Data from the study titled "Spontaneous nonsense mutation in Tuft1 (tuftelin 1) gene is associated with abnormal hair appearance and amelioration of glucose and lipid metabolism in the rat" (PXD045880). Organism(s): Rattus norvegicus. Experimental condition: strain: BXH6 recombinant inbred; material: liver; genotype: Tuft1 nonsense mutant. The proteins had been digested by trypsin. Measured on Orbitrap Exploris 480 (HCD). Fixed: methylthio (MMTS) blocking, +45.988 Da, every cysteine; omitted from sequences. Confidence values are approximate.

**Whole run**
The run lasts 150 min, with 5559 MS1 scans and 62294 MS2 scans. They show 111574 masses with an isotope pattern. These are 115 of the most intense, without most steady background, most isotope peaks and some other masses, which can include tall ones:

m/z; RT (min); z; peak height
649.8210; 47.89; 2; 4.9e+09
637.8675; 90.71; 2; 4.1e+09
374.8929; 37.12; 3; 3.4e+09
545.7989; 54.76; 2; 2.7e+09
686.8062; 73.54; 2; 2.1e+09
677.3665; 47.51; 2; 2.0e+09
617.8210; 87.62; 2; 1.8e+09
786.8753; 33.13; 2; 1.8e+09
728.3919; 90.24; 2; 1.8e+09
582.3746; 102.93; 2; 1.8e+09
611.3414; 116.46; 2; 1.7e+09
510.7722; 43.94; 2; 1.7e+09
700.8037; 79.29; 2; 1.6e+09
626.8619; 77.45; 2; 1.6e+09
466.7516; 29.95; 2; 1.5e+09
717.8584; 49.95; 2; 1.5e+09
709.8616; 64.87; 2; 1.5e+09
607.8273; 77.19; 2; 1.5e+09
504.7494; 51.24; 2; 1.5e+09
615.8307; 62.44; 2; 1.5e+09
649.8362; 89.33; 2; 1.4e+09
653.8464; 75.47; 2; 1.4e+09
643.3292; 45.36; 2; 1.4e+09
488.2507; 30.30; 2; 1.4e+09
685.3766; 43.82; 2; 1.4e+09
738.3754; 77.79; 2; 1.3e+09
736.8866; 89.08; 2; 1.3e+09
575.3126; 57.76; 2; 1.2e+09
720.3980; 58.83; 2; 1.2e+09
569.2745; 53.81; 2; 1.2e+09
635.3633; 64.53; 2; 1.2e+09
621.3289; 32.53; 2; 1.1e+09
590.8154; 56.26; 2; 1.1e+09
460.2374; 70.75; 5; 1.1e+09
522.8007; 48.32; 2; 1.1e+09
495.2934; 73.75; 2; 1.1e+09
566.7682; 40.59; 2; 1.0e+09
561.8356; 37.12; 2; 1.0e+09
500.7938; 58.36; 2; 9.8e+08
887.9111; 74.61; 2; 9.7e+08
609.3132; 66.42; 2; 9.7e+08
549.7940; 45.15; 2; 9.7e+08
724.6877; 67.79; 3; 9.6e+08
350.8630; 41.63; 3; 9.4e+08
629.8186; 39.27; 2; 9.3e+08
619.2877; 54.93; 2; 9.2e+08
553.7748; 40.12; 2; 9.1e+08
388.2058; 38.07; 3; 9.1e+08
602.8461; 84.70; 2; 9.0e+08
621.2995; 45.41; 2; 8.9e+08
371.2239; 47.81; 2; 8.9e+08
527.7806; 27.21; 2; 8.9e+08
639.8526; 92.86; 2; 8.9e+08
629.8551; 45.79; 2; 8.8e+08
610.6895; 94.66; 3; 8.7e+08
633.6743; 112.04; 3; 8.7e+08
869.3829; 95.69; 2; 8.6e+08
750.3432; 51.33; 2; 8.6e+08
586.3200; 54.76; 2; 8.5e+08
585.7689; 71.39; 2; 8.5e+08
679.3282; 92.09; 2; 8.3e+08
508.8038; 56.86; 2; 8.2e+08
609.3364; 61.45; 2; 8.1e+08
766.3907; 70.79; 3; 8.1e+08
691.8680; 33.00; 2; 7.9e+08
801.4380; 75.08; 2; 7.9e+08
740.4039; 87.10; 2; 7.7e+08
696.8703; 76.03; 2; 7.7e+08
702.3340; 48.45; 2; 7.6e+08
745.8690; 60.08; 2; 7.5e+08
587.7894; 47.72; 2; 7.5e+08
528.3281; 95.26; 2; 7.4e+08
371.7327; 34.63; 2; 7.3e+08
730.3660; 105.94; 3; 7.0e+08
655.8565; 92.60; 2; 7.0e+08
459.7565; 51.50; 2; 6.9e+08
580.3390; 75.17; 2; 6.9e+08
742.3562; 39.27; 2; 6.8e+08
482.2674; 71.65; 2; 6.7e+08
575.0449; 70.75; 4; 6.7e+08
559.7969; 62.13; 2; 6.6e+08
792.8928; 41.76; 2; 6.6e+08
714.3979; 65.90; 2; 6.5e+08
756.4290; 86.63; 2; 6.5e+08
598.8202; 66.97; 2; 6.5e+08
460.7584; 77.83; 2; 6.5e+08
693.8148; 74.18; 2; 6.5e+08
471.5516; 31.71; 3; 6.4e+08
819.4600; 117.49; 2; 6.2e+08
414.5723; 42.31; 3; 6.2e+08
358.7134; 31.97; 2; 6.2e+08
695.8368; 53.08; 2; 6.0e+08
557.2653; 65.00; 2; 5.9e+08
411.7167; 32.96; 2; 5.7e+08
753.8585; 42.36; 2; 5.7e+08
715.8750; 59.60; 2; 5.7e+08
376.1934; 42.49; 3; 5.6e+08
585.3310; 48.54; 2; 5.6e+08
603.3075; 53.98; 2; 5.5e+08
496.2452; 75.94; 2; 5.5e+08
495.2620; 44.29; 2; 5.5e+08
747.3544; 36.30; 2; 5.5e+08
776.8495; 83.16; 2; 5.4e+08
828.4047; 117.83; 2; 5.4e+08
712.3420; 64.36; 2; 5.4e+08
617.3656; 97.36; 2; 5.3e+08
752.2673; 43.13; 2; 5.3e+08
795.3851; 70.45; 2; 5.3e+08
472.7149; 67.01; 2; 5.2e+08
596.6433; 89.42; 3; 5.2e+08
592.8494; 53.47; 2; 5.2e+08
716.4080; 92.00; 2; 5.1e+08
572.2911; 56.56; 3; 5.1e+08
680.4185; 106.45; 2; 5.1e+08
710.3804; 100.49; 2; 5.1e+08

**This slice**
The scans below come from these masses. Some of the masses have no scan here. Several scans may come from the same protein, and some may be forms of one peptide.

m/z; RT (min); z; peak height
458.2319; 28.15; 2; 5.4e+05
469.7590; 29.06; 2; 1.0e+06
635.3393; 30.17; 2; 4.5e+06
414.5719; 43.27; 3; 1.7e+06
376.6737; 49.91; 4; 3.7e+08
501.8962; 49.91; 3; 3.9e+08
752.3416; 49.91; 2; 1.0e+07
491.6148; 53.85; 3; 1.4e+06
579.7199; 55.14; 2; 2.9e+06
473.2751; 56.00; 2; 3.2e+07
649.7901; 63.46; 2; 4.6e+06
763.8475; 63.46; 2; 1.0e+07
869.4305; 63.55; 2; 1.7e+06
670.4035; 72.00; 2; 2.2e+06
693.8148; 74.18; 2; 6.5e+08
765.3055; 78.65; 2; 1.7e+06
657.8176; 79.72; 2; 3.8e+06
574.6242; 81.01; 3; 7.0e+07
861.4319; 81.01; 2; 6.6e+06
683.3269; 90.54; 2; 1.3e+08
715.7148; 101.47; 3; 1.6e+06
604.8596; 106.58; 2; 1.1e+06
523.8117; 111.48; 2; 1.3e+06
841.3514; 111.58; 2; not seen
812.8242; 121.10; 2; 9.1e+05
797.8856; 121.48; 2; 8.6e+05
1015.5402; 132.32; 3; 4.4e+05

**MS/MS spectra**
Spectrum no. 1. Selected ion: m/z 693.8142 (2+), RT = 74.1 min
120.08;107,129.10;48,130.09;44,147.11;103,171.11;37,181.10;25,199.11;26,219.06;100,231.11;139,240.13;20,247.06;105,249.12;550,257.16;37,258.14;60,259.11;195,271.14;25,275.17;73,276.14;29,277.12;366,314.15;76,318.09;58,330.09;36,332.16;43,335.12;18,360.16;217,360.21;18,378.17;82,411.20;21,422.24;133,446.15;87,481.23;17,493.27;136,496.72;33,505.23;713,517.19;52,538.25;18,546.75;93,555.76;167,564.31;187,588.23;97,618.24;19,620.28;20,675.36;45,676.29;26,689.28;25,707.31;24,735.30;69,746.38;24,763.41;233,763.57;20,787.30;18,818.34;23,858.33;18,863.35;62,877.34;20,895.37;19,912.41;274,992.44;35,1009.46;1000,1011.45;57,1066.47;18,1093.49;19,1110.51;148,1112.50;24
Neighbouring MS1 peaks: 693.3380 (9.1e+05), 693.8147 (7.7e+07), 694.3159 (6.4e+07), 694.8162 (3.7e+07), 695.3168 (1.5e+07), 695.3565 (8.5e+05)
Ranked matches:
#1 EFTPCAQAAFQK (almost certain)
Source protein: Hemoglobin subunit beta-2 (P11517) (or a close relative)
Fragment matches: 147.11 -> y1, 275.17 -> y2, 422.24 -> y3, 493.27 -> y4, 564.31 -> y5, 763.41 -> y7, 912.41 -> y8, 1009.46 -> y9, 505.23 -> y9 2+, 1110.51 -> y10, 555.76 -> y10 2+, 277.12 -> b2, 378.17 -> b3, 129.10 -> y1-H2O, 130.09 -> y1-NH3, 257.16 -> y2-H2O, 258.14 -> y2-NH3, 746.38 -> y7-NH3, 895.37 -> y8-NH3, 496.72 -> y9-NH3 2+, 1093.49 -> y10-NH3, 546.75 -> y10-H2O 2+, 620.28 -> y11-H2O 2+, 259.11 -> b2-H2O, 360.16 -> b3-H2O, 249.12 -> a2, 171.11 -> int(TP-CO), 181.10 -> int(TP-H2O), 199.11 -> int(TP), 219.06 -> int(PC-CO), 247.06 -> int(PC), 271.14 -> int(AQA), 276.14 -> int(FQ), 318.09 -> int(PCA), 446.15 -> int(PCAQ), 517.19 -> int(PCAQA), 588.23 -> int(PCAQAA), 120.08 -> Imm-F

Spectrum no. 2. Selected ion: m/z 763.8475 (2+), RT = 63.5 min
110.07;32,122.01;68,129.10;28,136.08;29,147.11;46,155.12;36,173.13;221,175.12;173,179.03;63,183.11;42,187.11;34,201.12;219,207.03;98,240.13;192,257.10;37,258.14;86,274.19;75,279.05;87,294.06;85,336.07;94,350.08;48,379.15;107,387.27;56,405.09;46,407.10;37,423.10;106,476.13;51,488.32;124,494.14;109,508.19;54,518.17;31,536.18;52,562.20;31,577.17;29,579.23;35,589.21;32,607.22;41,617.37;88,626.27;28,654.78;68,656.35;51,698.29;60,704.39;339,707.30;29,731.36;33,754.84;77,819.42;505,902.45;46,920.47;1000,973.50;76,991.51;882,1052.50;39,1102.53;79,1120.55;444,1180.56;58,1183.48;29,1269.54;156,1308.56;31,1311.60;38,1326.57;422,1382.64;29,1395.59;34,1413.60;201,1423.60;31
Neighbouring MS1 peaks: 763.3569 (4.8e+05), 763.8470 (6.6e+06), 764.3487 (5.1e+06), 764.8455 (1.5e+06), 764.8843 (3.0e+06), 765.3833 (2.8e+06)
Ranked matches:
#1 LSGCEATDSETLVR (almost certain)
Source protein: Acylcarnitine hydrolase (Ces2c, O70631)
Fragment matches: 175.12 -> y1, 274.19 -> y2, 387.27 -> y3, 488.32 -> y4, 617.37 -> y5, 704.39 -> y6, 819.42 -> y7, 920.47 -> y8, 991.51 -> y9, 1120.55 -> y10, 1269.54 -> y11, 1326.57 -> y12, 1413.60 -> y13, 707.30 -> y13 2+, 201.12 -> b2, 258.14 -> b3, 536.18 -> b5, 607.22 -> b6, 902.45 -> y8-H2O, 973.50 -> y9-H2O, 1102.53 -> y10-H2O, 626.27 -> y11-H2O 2+, 1308.56 -> y12-H2O, 654.78 -> y12-H2O 2+, 1395.59 -> y13-H2O, 698.29 -> y13-H2O 2+, 183.11 -> b2-H2O, 240.13 -> b3-H2O, 518.17 -> b5-H2O, 589.21 -> b6-H2O, 173.13 -> a2, 508.19 -> a5, 579.23 -> a6, 754.84 -> p-H2O 2+, 179.03 -> int(GC-CO), 207.03 -> int(GC), 279.05 -> int(CE), 294.06 -> int(SGC), 336.07 -> int(GCE), 350.08 -> int(CEA), 423.10 -> int(SGCE)

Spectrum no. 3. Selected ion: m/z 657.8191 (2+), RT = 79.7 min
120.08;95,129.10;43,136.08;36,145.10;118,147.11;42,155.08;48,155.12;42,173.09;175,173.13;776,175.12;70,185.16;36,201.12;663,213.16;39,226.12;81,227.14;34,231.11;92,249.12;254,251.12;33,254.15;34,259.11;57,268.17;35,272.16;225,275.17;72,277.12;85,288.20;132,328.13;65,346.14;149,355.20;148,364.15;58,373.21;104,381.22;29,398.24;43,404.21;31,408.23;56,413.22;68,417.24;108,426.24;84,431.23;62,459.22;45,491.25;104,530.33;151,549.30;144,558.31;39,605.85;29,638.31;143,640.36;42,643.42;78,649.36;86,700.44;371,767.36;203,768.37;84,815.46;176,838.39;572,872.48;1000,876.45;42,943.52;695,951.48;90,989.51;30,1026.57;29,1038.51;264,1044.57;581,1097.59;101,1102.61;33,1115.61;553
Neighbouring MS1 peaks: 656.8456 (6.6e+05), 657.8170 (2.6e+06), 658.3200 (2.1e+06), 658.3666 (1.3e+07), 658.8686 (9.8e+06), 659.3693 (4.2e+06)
Ranked matches:
#1 EFSIAEFSEGAK (almost certain)
Source protein: m-AAA protease-interacting protein 1, mitochondrial (Maip1, Q6AY04)
Fragment matches: 147.11 -> y1, 275.17 -> y3, 404.21 -> y4, 491.25 -> y5, 638.31 -> y6, 767.36 -> y7, 838.39 -> y8, 951.48 -> y9, 1038.51 -> y10, 277.12 -> b2, 364.15 -> b3, 129.10 -> y1-H2O, 201.12 -> y2-NH3, 259.11 -> b2-H2O, 346.14 -> b3-H2O, 459.22 -> b4-H2O, 249.12 -> a2, 254.15 -> int(SIA-H2O), 272.16 -> int(SIA), 120.08 -> Imm-F

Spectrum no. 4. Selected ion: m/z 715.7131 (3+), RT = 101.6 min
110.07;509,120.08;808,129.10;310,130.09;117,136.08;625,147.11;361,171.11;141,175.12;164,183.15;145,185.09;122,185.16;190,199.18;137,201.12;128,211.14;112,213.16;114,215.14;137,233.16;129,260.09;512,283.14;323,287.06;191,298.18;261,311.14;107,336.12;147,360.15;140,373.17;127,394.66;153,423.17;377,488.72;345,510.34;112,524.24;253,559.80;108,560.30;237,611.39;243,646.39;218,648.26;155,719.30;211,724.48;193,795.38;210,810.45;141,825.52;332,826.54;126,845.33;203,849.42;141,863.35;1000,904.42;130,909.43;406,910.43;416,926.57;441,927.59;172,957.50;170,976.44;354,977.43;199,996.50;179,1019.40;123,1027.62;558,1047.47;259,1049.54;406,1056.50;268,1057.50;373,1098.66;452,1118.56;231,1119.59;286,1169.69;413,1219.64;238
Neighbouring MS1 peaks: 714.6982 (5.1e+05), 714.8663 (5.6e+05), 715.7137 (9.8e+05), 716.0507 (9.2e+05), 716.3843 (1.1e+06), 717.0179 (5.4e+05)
Ranked matches:
#1 HCLTFASGLAATTTITHLLK (almost certain)
Source protein: a variant or close relative of Cystathionine gamma-lyase (Cth, P18757)
Fragment matches: 147.11 -> y1, 510.34 -> y4, 611.39 -> y5, 724.48 -> y6, 825.52 -> y7, 926.57 -> y8, 1027.62 -> y9, 1098.66 -> y10, 1169.69 -> y11, 287.06 -> b2, 648.26 -> b5, 719.30 -> b6, 863.35 -> b8, 976.44 -> b9, 488.72 -> b9 2+, 1047.47 -> b10, 524.24 -> b10 2+, 129.10 -> y1-H2O, 130.09 -> y1-NH3, 394.66 -> b7-H2O 2+, 423.17 -> b8-H2O 2+, 171.11 -> int(GL), 215.14 -> int(LT), 110.07 -> Imm-H, 120.08 -> Imm-F
Likely co-fragmented peptide: SGDLFNCGSLTIR/2 at m/z 714.84, with 175.12 -> y1, 260.09 -> b3, 373.17 -> b4, 646.39 -> y6, 795.38 -> y7, 909.43 -> y8, 1056.50 -> y9

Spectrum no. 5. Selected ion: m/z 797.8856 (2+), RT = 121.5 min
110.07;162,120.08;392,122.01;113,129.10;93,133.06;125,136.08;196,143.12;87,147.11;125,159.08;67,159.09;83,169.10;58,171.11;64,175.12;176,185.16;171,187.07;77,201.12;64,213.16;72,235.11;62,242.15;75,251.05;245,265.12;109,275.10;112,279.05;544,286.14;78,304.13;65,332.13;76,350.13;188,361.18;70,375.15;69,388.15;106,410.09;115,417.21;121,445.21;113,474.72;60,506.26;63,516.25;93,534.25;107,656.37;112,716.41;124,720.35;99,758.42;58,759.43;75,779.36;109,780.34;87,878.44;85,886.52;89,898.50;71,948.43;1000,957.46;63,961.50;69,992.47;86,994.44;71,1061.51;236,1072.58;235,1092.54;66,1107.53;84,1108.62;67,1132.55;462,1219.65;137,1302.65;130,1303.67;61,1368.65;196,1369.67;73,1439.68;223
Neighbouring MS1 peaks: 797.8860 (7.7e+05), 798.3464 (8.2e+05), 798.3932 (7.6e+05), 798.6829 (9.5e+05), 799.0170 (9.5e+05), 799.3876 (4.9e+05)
Ranked matches:
#1 EYGIALPCLLDADR (almost certain)
Source protein: Negative regulator of ubiquitin-like proteins 1 (Nub1, A0ABK0LZ87)
Fragment matches: 175.12 -> y1, 361.18 -> y3, 948.43 -> y8, 474.72 -> y8 2+, 1061.51 -> y9, 1132.55 -> y10, 1302.65 -> y12, 350.13 -> b3, 534.25 -> b5, 275.10 -> b2-H2O, 332.13 -> b3-H2O, 445.21 -> b4-H2O, 516.25 -> b5-H2O, 265.12 -> a2, 506.26 -> a5, 242.15 -> int(GIA), 136.08 -> Imm-Y

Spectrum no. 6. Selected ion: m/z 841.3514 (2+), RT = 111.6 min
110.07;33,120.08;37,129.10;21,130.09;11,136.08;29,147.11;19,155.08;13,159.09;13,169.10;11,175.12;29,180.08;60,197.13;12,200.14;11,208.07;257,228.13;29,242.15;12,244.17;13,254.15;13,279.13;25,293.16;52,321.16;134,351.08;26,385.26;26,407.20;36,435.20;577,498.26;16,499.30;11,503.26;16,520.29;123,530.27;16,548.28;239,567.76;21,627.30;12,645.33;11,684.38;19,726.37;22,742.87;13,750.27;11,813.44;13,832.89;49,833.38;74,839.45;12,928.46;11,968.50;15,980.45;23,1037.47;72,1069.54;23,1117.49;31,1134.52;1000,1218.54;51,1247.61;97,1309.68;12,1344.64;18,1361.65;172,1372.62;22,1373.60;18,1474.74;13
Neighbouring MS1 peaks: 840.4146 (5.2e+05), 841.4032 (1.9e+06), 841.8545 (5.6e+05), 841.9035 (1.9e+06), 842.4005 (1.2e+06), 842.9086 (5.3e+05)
Ranked matches:
#1 CSNLCTEIVEYTSK (highly likely)
Source protein: Ribonucleoside-diphosphate reductase (Rrm1, A0A8I5Y915)
Fragment matches: 147.11 -> y1, 498.26 -> y4, 627.30 -> y5, 726.37 -> y6, 839.45 -> y7, 968.50 -> y8, 1069.54 -> y9, 1218.54 -> y10, 351.08 -> b3, 129.10 -> y1-H2O, 130.09 -> y1-NH3, 136.08 -> Imm-Y

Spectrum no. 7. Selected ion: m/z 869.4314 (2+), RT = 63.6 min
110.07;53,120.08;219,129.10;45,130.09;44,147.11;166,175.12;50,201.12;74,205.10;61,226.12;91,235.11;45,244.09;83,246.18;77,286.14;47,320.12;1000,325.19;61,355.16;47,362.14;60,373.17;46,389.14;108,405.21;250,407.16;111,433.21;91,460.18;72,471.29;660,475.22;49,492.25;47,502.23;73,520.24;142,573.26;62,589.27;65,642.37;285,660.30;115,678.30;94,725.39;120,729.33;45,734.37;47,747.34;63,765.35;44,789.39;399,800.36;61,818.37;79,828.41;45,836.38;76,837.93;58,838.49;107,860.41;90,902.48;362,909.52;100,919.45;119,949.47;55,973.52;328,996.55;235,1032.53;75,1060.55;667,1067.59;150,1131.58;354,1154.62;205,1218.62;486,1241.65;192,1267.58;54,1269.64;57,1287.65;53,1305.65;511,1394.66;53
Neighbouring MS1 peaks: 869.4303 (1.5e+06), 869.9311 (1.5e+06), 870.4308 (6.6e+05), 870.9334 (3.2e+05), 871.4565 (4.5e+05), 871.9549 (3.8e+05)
Ranked matches:
#1 FGDLSSASAIM(ox)GNPQVK (almost certain)
Source protein: Hemoglobin subunit beta-2 (P11517) (or a close relative)
Fragment matches: 147.11 -> y1, 246.18 -> y2, 471.29 -> y4, 789.39 -> y7, 902.48 -> y8, 973.52 -> y9, 1060.55 -> y10, 1131.58 -> y11, 1218.62 -> y12, 1305.65 -> y13, 205.10 -> b2, 320.12 -> b3, 433.21 -> b4, 520.24 -> b5, 678.30 -> b7, 836.38 -> b9, 949.47 -> b10, 129.10 -> y1-H2O, 130.09 -> y1-NH3, 725.39 -> y7-CH4SO, 909.52 -> y9-CH4SO, 996.55 -> y10-CH4SO, 1067.59 -> y11-CH4SO, 1154.62 -> y12-CH4SO, 1241.65 -> y13-CH4SO, 1287.65 -> y13-H2O, 502.23 -> b5-H2O, 589.27 -> b6-H2O, 660.30 -> b7-H2O, 818.37 -> b9-H2O, 405.21 -> a4, 492.25 -> a5, 201.12 -> int(LS), 226.12 -> int(PQ), 286.14 -> int(GDL), 325.19 -> int(PQV), 373.17 -> int(GDLS), 120.08 -> Imm-F

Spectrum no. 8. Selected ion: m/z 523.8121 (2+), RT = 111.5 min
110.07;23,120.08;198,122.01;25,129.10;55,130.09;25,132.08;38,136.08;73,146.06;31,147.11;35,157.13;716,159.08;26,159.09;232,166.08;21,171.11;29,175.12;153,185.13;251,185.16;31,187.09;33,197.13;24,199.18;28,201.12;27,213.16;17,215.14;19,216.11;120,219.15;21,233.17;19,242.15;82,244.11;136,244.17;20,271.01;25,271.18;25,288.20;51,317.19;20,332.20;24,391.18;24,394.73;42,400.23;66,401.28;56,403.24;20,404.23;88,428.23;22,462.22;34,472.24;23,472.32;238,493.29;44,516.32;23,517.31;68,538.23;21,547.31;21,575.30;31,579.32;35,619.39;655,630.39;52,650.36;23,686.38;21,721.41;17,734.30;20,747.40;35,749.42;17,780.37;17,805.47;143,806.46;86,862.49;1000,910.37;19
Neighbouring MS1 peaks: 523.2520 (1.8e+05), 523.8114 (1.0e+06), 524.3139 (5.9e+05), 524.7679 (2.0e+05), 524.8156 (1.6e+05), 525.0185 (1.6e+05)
Ranked matches:
#1 ALGWFALLR (almost certain)
Source protein: Peroxisomal leader peptide-processing protease (Tysnd1, F7FC90)
Fragment matches: 175.12 -> y1, 288.20 -> y2, 401.28 -> y3, 472.32 -> y4, 619.39 -> y5, 805.47 -> y6, 403.24 -> y6 2+, 862.49 -> y7, 185.13 -> b2, 242.15 -> b3, 428.23 -> b4, 575.30 -> b5, 271.18 -> y2-NH3, 394.73 -> y6-NH3 2+, 157.13 -> a2, 400.23 -> a4, 547.31 -> a5, 171.11 -> int(LG), 216.11 -> int(GW-CO), 244.11 -> int(GW), 332.20 -> int(FAL), 391.18 -> int(GWF), 462.22 -> int(GWFA), 120.08 -> Imm-F, 159.09 -> Imm-W

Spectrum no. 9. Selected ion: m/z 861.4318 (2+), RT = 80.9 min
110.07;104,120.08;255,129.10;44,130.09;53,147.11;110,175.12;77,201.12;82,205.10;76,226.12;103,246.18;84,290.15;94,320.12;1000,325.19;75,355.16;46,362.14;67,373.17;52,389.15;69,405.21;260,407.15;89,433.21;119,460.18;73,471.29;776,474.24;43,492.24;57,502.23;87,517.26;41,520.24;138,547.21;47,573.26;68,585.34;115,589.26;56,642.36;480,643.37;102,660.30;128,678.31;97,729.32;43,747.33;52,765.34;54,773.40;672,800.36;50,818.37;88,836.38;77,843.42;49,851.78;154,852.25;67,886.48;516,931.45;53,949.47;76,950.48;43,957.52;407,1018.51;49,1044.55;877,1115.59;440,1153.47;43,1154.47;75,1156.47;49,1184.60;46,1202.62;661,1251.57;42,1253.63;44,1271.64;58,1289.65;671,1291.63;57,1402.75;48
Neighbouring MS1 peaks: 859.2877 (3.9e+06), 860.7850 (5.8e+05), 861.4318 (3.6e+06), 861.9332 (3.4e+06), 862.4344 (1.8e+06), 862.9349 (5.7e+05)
Relative to scan 7, this peptide measures about 16.00 Da lighter. The peaks in common include that scan's b4, b5, b7, b9, b10, y1, y2 and y4. Shifted by that mass: scan 7's y7 to 773.40, y8 to 886.48, y9 to 957.52, y10 to 1044.55, y11 to 1115.59.
Ranked matches:
#1 FGDLSSASAIMGNPQVK (almost certain)
Source protein: Hemoglobin subunit beta-2 (P11517) (or a close relative)
Fragment matches: 147.11 -> y1, 246.18 -> y2, 471.29 -> y4, 585.34 -> y5, 642.36 -> y6, 773.40 -> y7, 886.48 -> y8, 957.52 -> y9, 1044.55 -> y10, 1115.59 -> y11, 1202.62 -> y12, 1289.65 -> y13, 1402.75 -> y14, 205.10 -> b2, 320.12 -> b3, 433.21 -> b4, 520.24 -> b5, 678.31 -> b7, 765.34 -> b8, 836.38 -> b9, 949.47 -> b10, 1251.57 -> b13, 129.10 -> y1-H2O, 130.09 -> y1-NH3, 1184.60 -> y12-H2O, 1271.64 -> y13-H2O, 502.23 -> b5-H2O, 589.26 -> b6-H2O, 660.30 -> b7-H2O, 747.33 -> b8-H2O, 818.37 -> b9-H2O, 931.45 -> b10-H2O, 405.21 -> a4, 492.24 -> a5, 201.12 -> int(LS), 226.12 -> int(PQ), 325.19 -> int(PQV), 373.17 -> int(GDLS), 120.08 -> Imm-F

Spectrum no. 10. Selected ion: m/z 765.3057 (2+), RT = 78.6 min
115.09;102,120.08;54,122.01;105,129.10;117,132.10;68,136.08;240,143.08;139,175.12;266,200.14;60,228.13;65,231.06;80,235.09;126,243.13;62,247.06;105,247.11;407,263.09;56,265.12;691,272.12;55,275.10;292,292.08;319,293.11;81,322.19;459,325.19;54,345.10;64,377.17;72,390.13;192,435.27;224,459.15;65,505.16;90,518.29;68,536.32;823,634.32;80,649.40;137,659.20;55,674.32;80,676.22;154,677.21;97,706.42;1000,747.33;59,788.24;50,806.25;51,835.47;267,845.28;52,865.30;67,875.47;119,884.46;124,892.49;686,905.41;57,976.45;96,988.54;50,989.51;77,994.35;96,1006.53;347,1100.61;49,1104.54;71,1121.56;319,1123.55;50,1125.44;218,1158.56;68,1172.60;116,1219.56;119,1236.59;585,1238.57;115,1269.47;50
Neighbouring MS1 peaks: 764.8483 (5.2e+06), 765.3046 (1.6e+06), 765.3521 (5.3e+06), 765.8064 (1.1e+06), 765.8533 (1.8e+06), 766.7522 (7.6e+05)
Ranked matches:
#1 AACICAEEEKEEL (highly likely)
Source protein: Similar to phospholipase A2, group XIIB, isoform CRA_c (Pla2g12b, A6K3U7)
Fragment matches: 132.10 -> y1, 518.29 -> y4, 905.41 -> y7, 976.45 -> y8, 1125.44 -> y9, 143.08 -> b2, 292.08 -> b3, 1269.47 -> b11, 243.13 -> y2-H2O, 115.09 -> a2

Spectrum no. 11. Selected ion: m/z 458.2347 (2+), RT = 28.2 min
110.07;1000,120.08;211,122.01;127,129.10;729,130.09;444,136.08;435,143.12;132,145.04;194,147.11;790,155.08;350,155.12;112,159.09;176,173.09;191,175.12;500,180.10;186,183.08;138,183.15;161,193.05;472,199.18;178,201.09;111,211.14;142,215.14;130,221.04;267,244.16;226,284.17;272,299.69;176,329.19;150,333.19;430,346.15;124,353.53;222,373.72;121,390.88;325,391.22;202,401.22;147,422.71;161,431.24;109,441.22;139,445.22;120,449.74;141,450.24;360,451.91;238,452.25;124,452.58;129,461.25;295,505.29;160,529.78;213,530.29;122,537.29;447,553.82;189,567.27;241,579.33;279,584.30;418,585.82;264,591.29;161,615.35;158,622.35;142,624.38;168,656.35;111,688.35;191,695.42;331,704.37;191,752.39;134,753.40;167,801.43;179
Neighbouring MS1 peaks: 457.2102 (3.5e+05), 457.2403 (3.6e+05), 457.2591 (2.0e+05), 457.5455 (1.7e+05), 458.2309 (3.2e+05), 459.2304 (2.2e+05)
Ranked matches:
#1 ACAQIVHK (almost certain)
Source protein: Cystathionine gamma-lyase (Cth, P18757)
Fragment matches: 147.11 -> y1, 284.17 -> y2, 624.38 -> y5, 695.42 -> y6, 422.71 -> y7 2+, 221.04 -> b2, 129.10 -> y1-H2O, 130.09 -> y1-NH3, 193.05 -> a2, 110.07 -> Imm-H

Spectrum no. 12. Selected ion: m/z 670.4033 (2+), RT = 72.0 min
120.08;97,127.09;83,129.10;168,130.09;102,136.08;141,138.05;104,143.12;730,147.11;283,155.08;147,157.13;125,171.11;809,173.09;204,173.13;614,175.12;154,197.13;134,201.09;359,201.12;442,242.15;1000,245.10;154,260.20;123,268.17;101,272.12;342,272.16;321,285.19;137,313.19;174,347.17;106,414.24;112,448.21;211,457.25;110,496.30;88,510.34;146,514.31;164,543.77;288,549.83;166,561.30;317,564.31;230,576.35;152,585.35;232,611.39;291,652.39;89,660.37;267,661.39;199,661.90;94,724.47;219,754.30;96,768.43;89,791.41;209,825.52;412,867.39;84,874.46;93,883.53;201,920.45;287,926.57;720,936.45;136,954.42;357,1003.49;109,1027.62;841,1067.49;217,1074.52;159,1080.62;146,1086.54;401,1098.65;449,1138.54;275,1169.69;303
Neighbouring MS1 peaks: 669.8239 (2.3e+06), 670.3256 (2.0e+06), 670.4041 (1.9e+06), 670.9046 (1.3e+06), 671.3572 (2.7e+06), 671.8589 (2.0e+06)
Compared with scan 4, this peptide measures about 805.33 Da lighter. Recurring here: that scan's y4, y5, y6, y7, y8, y9, y10 and y11. Moved by the same mass: scan 4's b9 to 171.11 (b2 here), b10 to 242.15 (b3 here).
Ranked matches:
#1 GLAATTTITHLLK (almost certain)
Source protein: Cystathionine gamma-lyase (Cth, P18757)
Fragment matches: 147.11 -> y1, 260.20 -> y2, 510.34 -> y4, 611.39 -> y5, 724.47 -> y6, 825.52 -> y7, 926.57 -> y8, 1027.62 -> y9, 514.31 -> y9 2+, 1098.65 -> y10, 549.83 -> y10 2+, 1169.69 -> y11, 585.35 -> y11 2+, 171.11 -> b2, 242.15 -> b3, 313.19 -> b4, 414.24 -> b5, 129.10 -> y1-H2O, 130.09 -> y1-NH3, 576.35 -> y11-H2O 2+, 143.12 -> a2, 285.19 -> a4, 155.08 -> int(AT-H2O), 173.09 -> int(AT)

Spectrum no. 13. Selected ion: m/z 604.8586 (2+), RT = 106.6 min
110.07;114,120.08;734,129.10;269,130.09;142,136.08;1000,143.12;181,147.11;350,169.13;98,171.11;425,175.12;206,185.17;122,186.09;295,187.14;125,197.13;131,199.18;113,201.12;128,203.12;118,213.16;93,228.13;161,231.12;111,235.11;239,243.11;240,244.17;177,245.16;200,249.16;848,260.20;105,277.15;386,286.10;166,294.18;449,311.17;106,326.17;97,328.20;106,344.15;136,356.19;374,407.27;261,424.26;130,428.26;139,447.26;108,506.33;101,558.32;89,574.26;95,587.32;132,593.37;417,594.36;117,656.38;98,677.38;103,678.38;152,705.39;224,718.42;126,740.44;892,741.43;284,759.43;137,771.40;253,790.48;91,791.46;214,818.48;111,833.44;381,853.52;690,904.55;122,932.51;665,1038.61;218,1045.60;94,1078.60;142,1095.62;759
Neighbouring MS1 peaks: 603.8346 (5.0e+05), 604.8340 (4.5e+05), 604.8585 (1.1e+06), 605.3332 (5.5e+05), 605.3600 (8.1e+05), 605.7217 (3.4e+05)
Ranked matches:
#1 LGGQLFSVIFK (almost certain)
Source protein: 4'-phosphopantetheine phosphatase (Pank4, Q923S8)
Fragment matches: 147.11 -> y1, 294.18 -> y2, 407.27 -> y3, 506.33 -> y4, 593.37 -> y5, 740.44 -> y6, 853.52 -> y7, 1038.61 -> y9, 1095.62 -> y10, 171.11 -> b2, 228.13 -> b3, 356.19 -> b4, 129.10 -> y1-H2O, 130.09 -> y1-NH3, 277.15 -> y2-NH3, 1078.60 -> y10-NH3, 143.12 -> a2, 328.20 -> a4, 185.17 -> int(VI-CO), 186.09 -> int(GQ), 213.16 -> int(VI), 235.11 -> int(FS), 243.11 -> int(GGQ), 447.26 -> int(LFSV), 120.08 -> Imm-F

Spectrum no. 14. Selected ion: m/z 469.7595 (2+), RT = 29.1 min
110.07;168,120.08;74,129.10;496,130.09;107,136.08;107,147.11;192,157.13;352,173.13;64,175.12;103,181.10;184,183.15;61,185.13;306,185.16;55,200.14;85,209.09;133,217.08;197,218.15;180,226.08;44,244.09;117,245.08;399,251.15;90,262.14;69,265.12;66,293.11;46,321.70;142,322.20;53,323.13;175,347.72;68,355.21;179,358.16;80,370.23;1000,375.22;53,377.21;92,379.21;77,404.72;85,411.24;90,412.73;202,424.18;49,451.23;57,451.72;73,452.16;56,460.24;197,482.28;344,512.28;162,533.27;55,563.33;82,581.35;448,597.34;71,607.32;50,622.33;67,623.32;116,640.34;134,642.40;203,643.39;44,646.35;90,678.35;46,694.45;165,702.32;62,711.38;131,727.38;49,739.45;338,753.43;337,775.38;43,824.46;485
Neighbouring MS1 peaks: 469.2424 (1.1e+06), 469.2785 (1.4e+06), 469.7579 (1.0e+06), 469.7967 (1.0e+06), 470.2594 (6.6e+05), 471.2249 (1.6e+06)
Ranked matches:
#1 DEIVAHVR (almost certain)
Source protein: Complex I intermediate-associated protein 30, mitochondrial (Ndufaf1, A6HPG9)
Fragment matches: 175.12 -> y1, 411.24 -> y3, 482.28 -> y4, 581.35 -> y5, 347.72 -> y6 2+, 245.08 -> b2, 358.16 -> b3, 217.08 -> a2, 110.07 -> Imm-H
Likely co-fragmented peptide: IAIQHLDK/2 at m/z 469.28, with 147.11 -> y1, 185.13 -> b2, 262.14 -> y2, 375.22 -> y3, 512.28 -> y4, 563.33 -> b5, 640.34 -> y5, 753.43 -> y6, 824.46 -> y7

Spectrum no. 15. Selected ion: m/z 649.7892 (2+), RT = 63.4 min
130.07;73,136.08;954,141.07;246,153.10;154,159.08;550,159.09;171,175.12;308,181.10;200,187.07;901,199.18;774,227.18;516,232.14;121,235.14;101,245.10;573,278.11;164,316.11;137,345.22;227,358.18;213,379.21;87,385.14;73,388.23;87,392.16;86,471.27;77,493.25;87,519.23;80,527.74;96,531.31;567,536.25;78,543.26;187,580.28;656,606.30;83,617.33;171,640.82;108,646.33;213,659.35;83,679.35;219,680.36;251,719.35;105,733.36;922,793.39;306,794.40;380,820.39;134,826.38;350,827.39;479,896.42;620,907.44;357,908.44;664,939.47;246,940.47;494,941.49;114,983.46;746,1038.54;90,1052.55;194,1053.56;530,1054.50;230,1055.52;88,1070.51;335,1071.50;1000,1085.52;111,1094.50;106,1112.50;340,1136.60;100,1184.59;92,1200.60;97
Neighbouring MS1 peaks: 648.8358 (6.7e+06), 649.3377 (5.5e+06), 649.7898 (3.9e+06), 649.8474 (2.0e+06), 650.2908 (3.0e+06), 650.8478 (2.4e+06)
Ranked matches:
#1 GEESYSDWGLR (almost certain)
Source protein: Similar to phospholipase A2, group XIIB, isoform CRA_c (Pla2g12b, A6K3U7)
Fragment matches: 175.12 -> y1, 345.22 -> y3, 531.31 -> y4, 646.33 -> y5, 733.36 -> y6, 896.42 -> y7, 983.46 -> y8, 1112.50 -> y9, 187.07 -> b2, 316.11 -> b3, 358.18 -> y6-H2O 2+, 385.14 -> b4-H2O, 159.08 -> a2, 136.08 -> Imm-Y, 159.09 -> Imm-W
Likely co-fragmented peptide: LLYNNVSNFGR/2 at m/z 648.84, with 227.18 -> b2, 232.14 -> y2, 379.21 -> y3, 493.25 -> y4, 580.28 -> y5, 679.35 -> y6, 793.39 -> y7, 907.44 -> y8, 1070.51 -> y9

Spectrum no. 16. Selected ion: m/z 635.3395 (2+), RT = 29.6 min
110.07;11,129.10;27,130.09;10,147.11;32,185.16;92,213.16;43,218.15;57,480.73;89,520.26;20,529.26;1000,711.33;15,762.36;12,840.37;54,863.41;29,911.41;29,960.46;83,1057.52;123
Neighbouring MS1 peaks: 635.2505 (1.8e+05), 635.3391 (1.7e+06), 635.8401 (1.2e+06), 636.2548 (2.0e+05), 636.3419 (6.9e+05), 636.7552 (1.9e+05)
Ranked matches:
#1 VIPPTGQTEEAK (almost certain)
Source protein: Hypoxia up-regulated protein 1 (Hyou1, Q63617)
Fragment matches: 147.11 -> y1, 218.15 -> y2, 762.36 -> y7, 863.41 -> y8, 960.46 -> y9, 480.73 -> y9 2+, 1057.52 -> y10, 529.26 -> y10 2+, 213.16 -> b2, 129.10 -> y1-H2O, 130.09 -> y1-NH3, 520.26 -> y10-H2O 2+, 185.16 -> a2

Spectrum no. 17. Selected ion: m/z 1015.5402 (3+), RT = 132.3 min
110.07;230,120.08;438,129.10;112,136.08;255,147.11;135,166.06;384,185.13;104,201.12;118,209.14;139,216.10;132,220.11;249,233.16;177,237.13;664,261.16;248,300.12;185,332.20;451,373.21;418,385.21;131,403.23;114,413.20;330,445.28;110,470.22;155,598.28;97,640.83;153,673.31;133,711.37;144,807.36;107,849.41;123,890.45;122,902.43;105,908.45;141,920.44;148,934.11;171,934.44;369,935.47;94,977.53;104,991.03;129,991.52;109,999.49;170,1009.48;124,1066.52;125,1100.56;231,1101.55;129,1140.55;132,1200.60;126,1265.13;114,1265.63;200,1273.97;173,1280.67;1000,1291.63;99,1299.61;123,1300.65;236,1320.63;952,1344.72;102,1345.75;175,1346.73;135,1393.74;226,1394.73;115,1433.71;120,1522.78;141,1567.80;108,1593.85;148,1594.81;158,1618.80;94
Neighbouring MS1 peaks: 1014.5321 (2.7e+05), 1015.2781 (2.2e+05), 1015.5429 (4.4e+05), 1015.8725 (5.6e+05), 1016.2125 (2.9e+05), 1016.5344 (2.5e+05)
Ranked matches:
#1 LFALAESLGGYESLAELPAIMTHASVPEK (highly likely)
Source protein: Cystathionine gamma-lyase (Cth, P18757)
Fragment matches: 147.11 -> y1, 373.21 -> y3, 999.49 -> y9, 1280.67 -> y12, 640.83 -> y12 2+, 1393.74 -> y13, 1593.85 -> y15, 1100.56 -> y21 2+, 1200.60 -> y23 2+, 1265.13 -> y24 2+, 1300.65 -> y25 2+, 261.16 -> b2, 332.20 -> b3, 445.28 -> b4, 1522.78 -> b15, 129.10 -> y1-H2O, 1291.63 -> y25-H2O 2+, 1320.63 -> b13-H2O, 1433.71 -> b14-H2O, 233.16 -> a2, 185.13 -> int(AL), 201.12 -> int(SL), 385.21 -> int(ALAE), 403.23 -> int(FALA), 413.20 -> int(SVPE), 110.07 -> Imm-H, 120.08 -> Imm-F, 136.08 -> Imm-Y, 1265.63 -> y24 2+ isotope

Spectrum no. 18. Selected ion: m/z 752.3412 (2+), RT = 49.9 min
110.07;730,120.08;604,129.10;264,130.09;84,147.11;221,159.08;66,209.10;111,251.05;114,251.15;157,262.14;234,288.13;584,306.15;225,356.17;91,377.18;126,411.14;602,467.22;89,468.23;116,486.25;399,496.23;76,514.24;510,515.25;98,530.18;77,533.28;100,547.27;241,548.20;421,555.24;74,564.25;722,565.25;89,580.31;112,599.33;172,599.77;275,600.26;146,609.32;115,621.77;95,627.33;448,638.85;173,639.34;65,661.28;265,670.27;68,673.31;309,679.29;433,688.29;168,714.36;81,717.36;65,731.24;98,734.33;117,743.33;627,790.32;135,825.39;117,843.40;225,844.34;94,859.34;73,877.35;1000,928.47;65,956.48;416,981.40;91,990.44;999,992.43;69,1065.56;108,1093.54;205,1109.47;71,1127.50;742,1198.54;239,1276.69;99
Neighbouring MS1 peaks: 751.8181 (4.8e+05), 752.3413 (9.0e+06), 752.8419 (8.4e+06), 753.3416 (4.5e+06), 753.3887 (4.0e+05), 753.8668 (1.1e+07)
Ranked matches:
#1 GTFAHLSELHCDK (almost certain)
Source protein: Hemoglobin subunit beta-2 (P11517) (or a close relative)
Fragment matches: 147.11 -> y1, 262.14 -> y2, 411.14 -> y3, 548.20 -> y4, 661.28 -> y5, 790.32 -> y6, 877.35 -> y7, 990.44 -> y8, 1127.50 -> y9, 564.25 -> y9 2+, 1198.54 -> y10, 599.77 -> y10 2+, 673.31 -> y11 2+, 159.08 -> b2, 306.15 -> b3, 377.18 -> b4, 514.24 -> b5, 627.33 -> b6, 714.36 -> b7, 843.40 -> b8, 956.48 -> b9, 1093.54 -> b10, 547.27 -> b10 2+, 621.77 -> b11 2+, 679.29 -> b12 2+, 129.10 -> y1-H2O, 130.09 -> y1-NH3, 530.18 -> y4-H2O, 859.34 -> y7-H2O, 288.13 -> b3-H2O, 496.23 -> b5-H2O, 609.32 -> b6-H2O, 825.39 -> b8-H2O, 486.25 -> a5, 599.33 -> a6, 743.33 -> p-H2O 2+, 209.10 -> int(AH), 251.15 -> int(HL), 356.17 -> int(FAH), 467.22 -> int(HLSE), 110.07 -> Imm-H, 120.08 -> Imm-F

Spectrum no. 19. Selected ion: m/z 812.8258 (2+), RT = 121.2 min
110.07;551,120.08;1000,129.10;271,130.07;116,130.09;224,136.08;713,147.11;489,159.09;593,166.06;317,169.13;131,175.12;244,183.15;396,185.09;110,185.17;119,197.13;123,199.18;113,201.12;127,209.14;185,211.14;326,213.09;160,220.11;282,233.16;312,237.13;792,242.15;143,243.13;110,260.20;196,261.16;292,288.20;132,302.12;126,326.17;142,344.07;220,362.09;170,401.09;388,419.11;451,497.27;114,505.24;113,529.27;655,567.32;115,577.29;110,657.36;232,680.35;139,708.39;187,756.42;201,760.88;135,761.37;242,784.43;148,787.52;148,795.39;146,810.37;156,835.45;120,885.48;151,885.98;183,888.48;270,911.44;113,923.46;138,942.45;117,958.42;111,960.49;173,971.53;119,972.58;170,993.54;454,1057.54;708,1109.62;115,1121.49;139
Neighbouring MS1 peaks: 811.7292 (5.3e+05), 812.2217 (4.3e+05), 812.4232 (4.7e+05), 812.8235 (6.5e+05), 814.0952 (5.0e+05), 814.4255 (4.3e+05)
Ranked matches:
#1 (pyro)-QCTGCPGM(ox)VSFYIK (almost certain)
Source protein: Cystathionine gamma-lyase (Cth, P18757)
Fragment matches: 147.11 -> y1, 260.20 -> y2, 657.36 -> y5, 960.49 -> y8, 1057.54 -> y9, 529.27 -> y9 2+, 362.09 -> b3, 419.11 -> b4, 129.10 -> y1-H2O, 130.09 -> y1-NH3, 993.54 -> y9-CH4SO, 497.27 -> y9-CH4SO 2+, 344.07 -> b3-H2O, 401.09 -> b4-H2O, 302.12 -> int(PGM(ox)), 120.08 -> Imm-F, 136.08 -> Imm-Y

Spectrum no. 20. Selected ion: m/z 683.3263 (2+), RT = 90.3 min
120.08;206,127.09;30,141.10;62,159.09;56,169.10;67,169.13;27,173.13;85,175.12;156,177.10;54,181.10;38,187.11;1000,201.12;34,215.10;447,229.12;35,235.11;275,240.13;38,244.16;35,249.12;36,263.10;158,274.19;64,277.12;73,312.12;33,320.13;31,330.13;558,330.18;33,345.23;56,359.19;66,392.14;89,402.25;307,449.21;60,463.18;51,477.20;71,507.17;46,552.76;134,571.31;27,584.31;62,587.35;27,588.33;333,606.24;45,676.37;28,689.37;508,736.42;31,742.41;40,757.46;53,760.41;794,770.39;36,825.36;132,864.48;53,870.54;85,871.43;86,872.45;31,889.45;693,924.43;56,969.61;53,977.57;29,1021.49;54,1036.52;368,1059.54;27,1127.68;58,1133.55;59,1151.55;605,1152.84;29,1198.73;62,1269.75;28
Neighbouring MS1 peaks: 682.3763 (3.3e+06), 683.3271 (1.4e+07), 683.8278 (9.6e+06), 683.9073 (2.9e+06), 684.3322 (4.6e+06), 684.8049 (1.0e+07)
Ranked matches:
#1 DVDFEATWGAVR (almost certain)
Source protein: Uricase (Uox, P09118)
Fragment matches: 175.12 -> y1, 274.19 -> y2, 345.23 -> y3, 402.25 -> y4, 588.33 -> y5, 689.37 -> y6, 760.41 -> y7, 889.45 -> y8, 1036.52 -> y9, 1151.55 -> y10, 215.10 -> b2, 330.13 -> b3, 477.20 -> b4, 606.24 -> b5, 312.12 -> b3-H2O, 187.11 -> a2, 235.11 -> int(DF-CO), 249.12 -> int(FE-CO), 263.10 -> int(DF), 277.12 -> int(FE), 392.14 -> int(DFE), 463.18 -> int(DFEA), 120.08 -> Imm-F, 159.09 -> Imm-W

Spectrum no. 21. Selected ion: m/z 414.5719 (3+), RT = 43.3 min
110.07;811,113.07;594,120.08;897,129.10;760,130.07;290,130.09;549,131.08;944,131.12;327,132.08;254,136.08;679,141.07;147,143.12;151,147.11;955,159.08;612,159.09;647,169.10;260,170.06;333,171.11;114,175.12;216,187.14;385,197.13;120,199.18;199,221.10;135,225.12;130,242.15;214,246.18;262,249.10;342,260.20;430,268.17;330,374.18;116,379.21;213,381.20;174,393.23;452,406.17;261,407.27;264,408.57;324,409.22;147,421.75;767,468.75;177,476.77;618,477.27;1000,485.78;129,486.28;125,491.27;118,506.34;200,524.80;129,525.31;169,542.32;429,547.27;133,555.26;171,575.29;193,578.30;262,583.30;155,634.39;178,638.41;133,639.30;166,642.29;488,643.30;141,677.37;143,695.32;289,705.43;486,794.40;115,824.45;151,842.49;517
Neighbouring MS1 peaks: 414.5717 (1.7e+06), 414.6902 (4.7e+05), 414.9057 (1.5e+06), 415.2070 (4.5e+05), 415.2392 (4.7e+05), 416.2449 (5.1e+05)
Ranked matches:
#1 GTLQHAQVFLK (almost certain)
Source protein: Cystathionine gamma-lyase (Cth, P18757)
Fragment matches: 147.11 -> y1, 260.20 -> y2, 407.27 -> y3, 506.34 -> y4, 634.39 -> y5, 705.43 -> y6, 842.49 -> y7, 421.75 -> y7 2+, 485.78 -> y8 2+, 542.32 -> y9 2+, 159.08 -> b2, 129.10 -> y1-H2O, 130.09 -> y1-NH3, 477.27 -> y8-NH3 2+, 141.07 -> b2-H2O, 409.22 -> b8-H2O 2+, 131.08 -> a2, 408.57 -> p-H2O 3+, 242.15 -> int(LQ), 379.21 -> int(LQH), 110.07 -> Imm-H, 120.08 -> Imm-F

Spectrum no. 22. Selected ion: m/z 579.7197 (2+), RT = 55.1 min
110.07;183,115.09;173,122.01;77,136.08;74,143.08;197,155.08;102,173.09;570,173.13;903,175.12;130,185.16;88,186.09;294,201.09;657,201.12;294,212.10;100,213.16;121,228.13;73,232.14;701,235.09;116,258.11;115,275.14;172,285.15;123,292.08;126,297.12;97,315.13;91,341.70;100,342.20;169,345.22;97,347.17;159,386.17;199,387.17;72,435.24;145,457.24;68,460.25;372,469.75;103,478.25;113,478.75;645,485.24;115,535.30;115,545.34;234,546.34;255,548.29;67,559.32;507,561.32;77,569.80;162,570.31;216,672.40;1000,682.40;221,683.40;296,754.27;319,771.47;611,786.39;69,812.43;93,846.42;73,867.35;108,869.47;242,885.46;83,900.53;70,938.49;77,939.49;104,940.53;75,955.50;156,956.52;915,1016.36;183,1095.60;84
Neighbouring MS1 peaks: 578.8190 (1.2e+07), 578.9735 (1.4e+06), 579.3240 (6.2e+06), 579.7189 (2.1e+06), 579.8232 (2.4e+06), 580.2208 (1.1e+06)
Relative to scan 10, this peptide measures about 371.17 Da lighter. Shared peaks include that scan's b2 and b3. Shifted by that mass: that scan's y9 to 754.27 (y6 here).
Ranked matches:
#1 AACICAEEEK (highly likely)
Source protein: Similar to phospholipase A2, group XIIB, isoform CRA_c (Pla2g12b, A6K3U7)
Fragment matches: 754.27 -> y6, 867.35 -> y7, 1016.36 -> y8, 143.08 -> b2, 292.08 -> b3, 115.09 -> a2
Likely co-fragmented peptide: AEGQVLVLDGR/2 at m/z 578.82, with 175.12 -> y1, 201.09 -> b2, 232.14 -> y2, 258.11 -> b3, 347.17 -> y3, 386.17 -> b4, 460.25 -> y4, 485.24 -> b5, 559.32 -> y5, 672.40 -> y6, 771.47 -> y7

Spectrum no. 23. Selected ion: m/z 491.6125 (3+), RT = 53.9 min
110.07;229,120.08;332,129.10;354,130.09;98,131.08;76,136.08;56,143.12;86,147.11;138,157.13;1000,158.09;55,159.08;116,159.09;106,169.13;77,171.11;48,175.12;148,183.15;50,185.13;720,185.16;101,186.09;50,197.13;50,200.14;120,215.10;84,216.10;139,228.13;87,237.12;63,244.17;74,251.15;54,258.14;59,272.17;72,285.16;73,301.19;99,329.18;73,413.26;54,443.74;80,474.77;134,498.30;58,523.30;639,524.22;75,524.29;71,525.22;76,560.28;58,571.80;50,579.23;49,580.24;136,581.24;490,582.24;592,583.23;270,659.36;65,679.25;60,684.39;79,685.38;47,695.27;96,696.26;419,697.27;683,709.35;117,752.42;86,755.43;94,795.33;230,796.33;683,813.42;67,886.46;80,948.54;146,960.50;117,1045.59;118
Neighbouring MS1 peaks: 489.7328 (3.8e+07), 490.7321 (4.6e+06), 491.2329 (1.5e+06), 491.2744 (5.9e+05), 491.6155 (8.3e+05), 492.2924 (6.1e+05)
Ranked matches:
#1 TGGIVPPVAQQLHR (highly likely)
Source protein: tRNA N6-adenosine threonylcarbamoyltransferase, mitochondrial (Osgepl1, Q4V7F3)
Fragment matches: 175.12 -> y1, 752.42 -> y6, 948.54 -> y8, 474.77 -> y8 2+, 1045.59 -> y9, 523.30 -> y9 2+, 159.08 -> b2, 216.10 -> b3, 329.18 -> b4, 158.09 -> y1-NH3, 131.08 -> a2, 301.19 -> a4, 110.07 -> Imm-H

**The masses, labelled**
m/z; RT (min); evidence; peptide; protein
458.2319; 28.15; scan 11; ACAQIVHK; Cth
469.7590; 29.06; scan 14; DEIVAHVR; Ndufaf1
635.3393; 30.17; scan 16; VIPPTGQTEEAK; Hyou1
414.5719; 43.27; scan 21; GTLQHAQVFLK; Cth
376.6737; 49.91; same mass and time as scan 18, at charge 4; GTFAHLSELHCDK; Hemoglobin subunit beta-2 (P11517) (or a close relative)
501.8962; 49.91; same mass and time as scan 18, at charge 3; GTFAHLSELHCDK; Hemoglobin subunit beta-2 (P11517) (or a close relative)
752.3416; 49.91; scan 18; GTFAHLSELHCDK; Hemoglobin subunit beta-2 (P11517) (or a close relative)
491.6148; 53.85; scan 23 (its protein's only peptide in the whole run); TGGIVPPVAQQLHR; Osgepl1 (rests on one peptide)
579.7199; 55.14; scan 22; AACICAEEEK; Pla2g12b
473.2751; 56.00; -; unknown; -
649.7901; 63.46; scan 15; GEESYSDWGLR; Pla2g12b
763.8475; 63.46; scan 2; LSGCEATDSETLVR; Ces2c
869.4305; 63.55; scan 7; FGDLSSASAIM(ox)GNPQVK; Hemoglobin subunit beta-2 (P11517) (or a close relative)
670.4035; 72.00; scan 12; GLAATTTITHLLK; Cth
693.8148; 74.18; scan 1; EFTPCAQAAFQK; Hemoglobin subunit beta-2 (P11517) (or a close relative)
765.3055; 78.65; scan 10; AACICAEEEKEEL; Pla2g12b
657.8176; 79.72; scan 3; EFSIAEFSEGAK; Maip1
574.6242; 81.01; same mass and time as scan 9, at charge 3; FGDLSSASAIMGNPQVK; Hemoglobin subunit beta-2 (P11517) (or a close relative)
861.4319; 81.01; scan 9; FGDLSSASAIMGNPQVK; Hemoglobin subunit beta-2 (P11517) (or a close relative)
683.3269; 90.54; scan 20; DVDFEATWGAVR; Uox
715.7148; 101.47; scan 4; HCLTFASGLAATTTITHLLK; a variant or close relative of Cth
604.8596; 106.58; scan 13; LGGQLFSVIFK; Pank4
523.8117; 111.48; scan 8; ALGWFALLR; Tysnd1
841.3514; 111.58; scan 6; CSNLCTEIVEYTSK; Rrm1
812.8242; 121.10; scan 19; (pyro)-QCTGCPGM(ox)VSFYIK; Cth
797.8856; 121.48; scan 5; EYGIALPCLLDADR; Nub1
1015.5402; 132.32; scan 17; LFALAESLGGYESLAELPAIMTHASVPEK; Cth

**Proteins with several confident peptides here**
- Scans 1, 7, 9 and 18: 3 peptides of Hemoglobin subunit beta-2 (P11517). These scans cover residues 46-62, 84-96 and 122-133 of its 147 residues. 2 of the peptides could also come from a close relative.
- Scans 4, 11, 12, 17, 19 and 21: 6 peptides of Cystathionine gamma-lyase (Cth, P18757) or of its close relatives.
- Scans 10, 15 and 22: 3 peptides of Similar to phospholipase A2, group XIIB, isoform CRA_c (Pla2g12b, A6K3U7). These scans cover residues 27-37 and 208-220 of its 220 residues.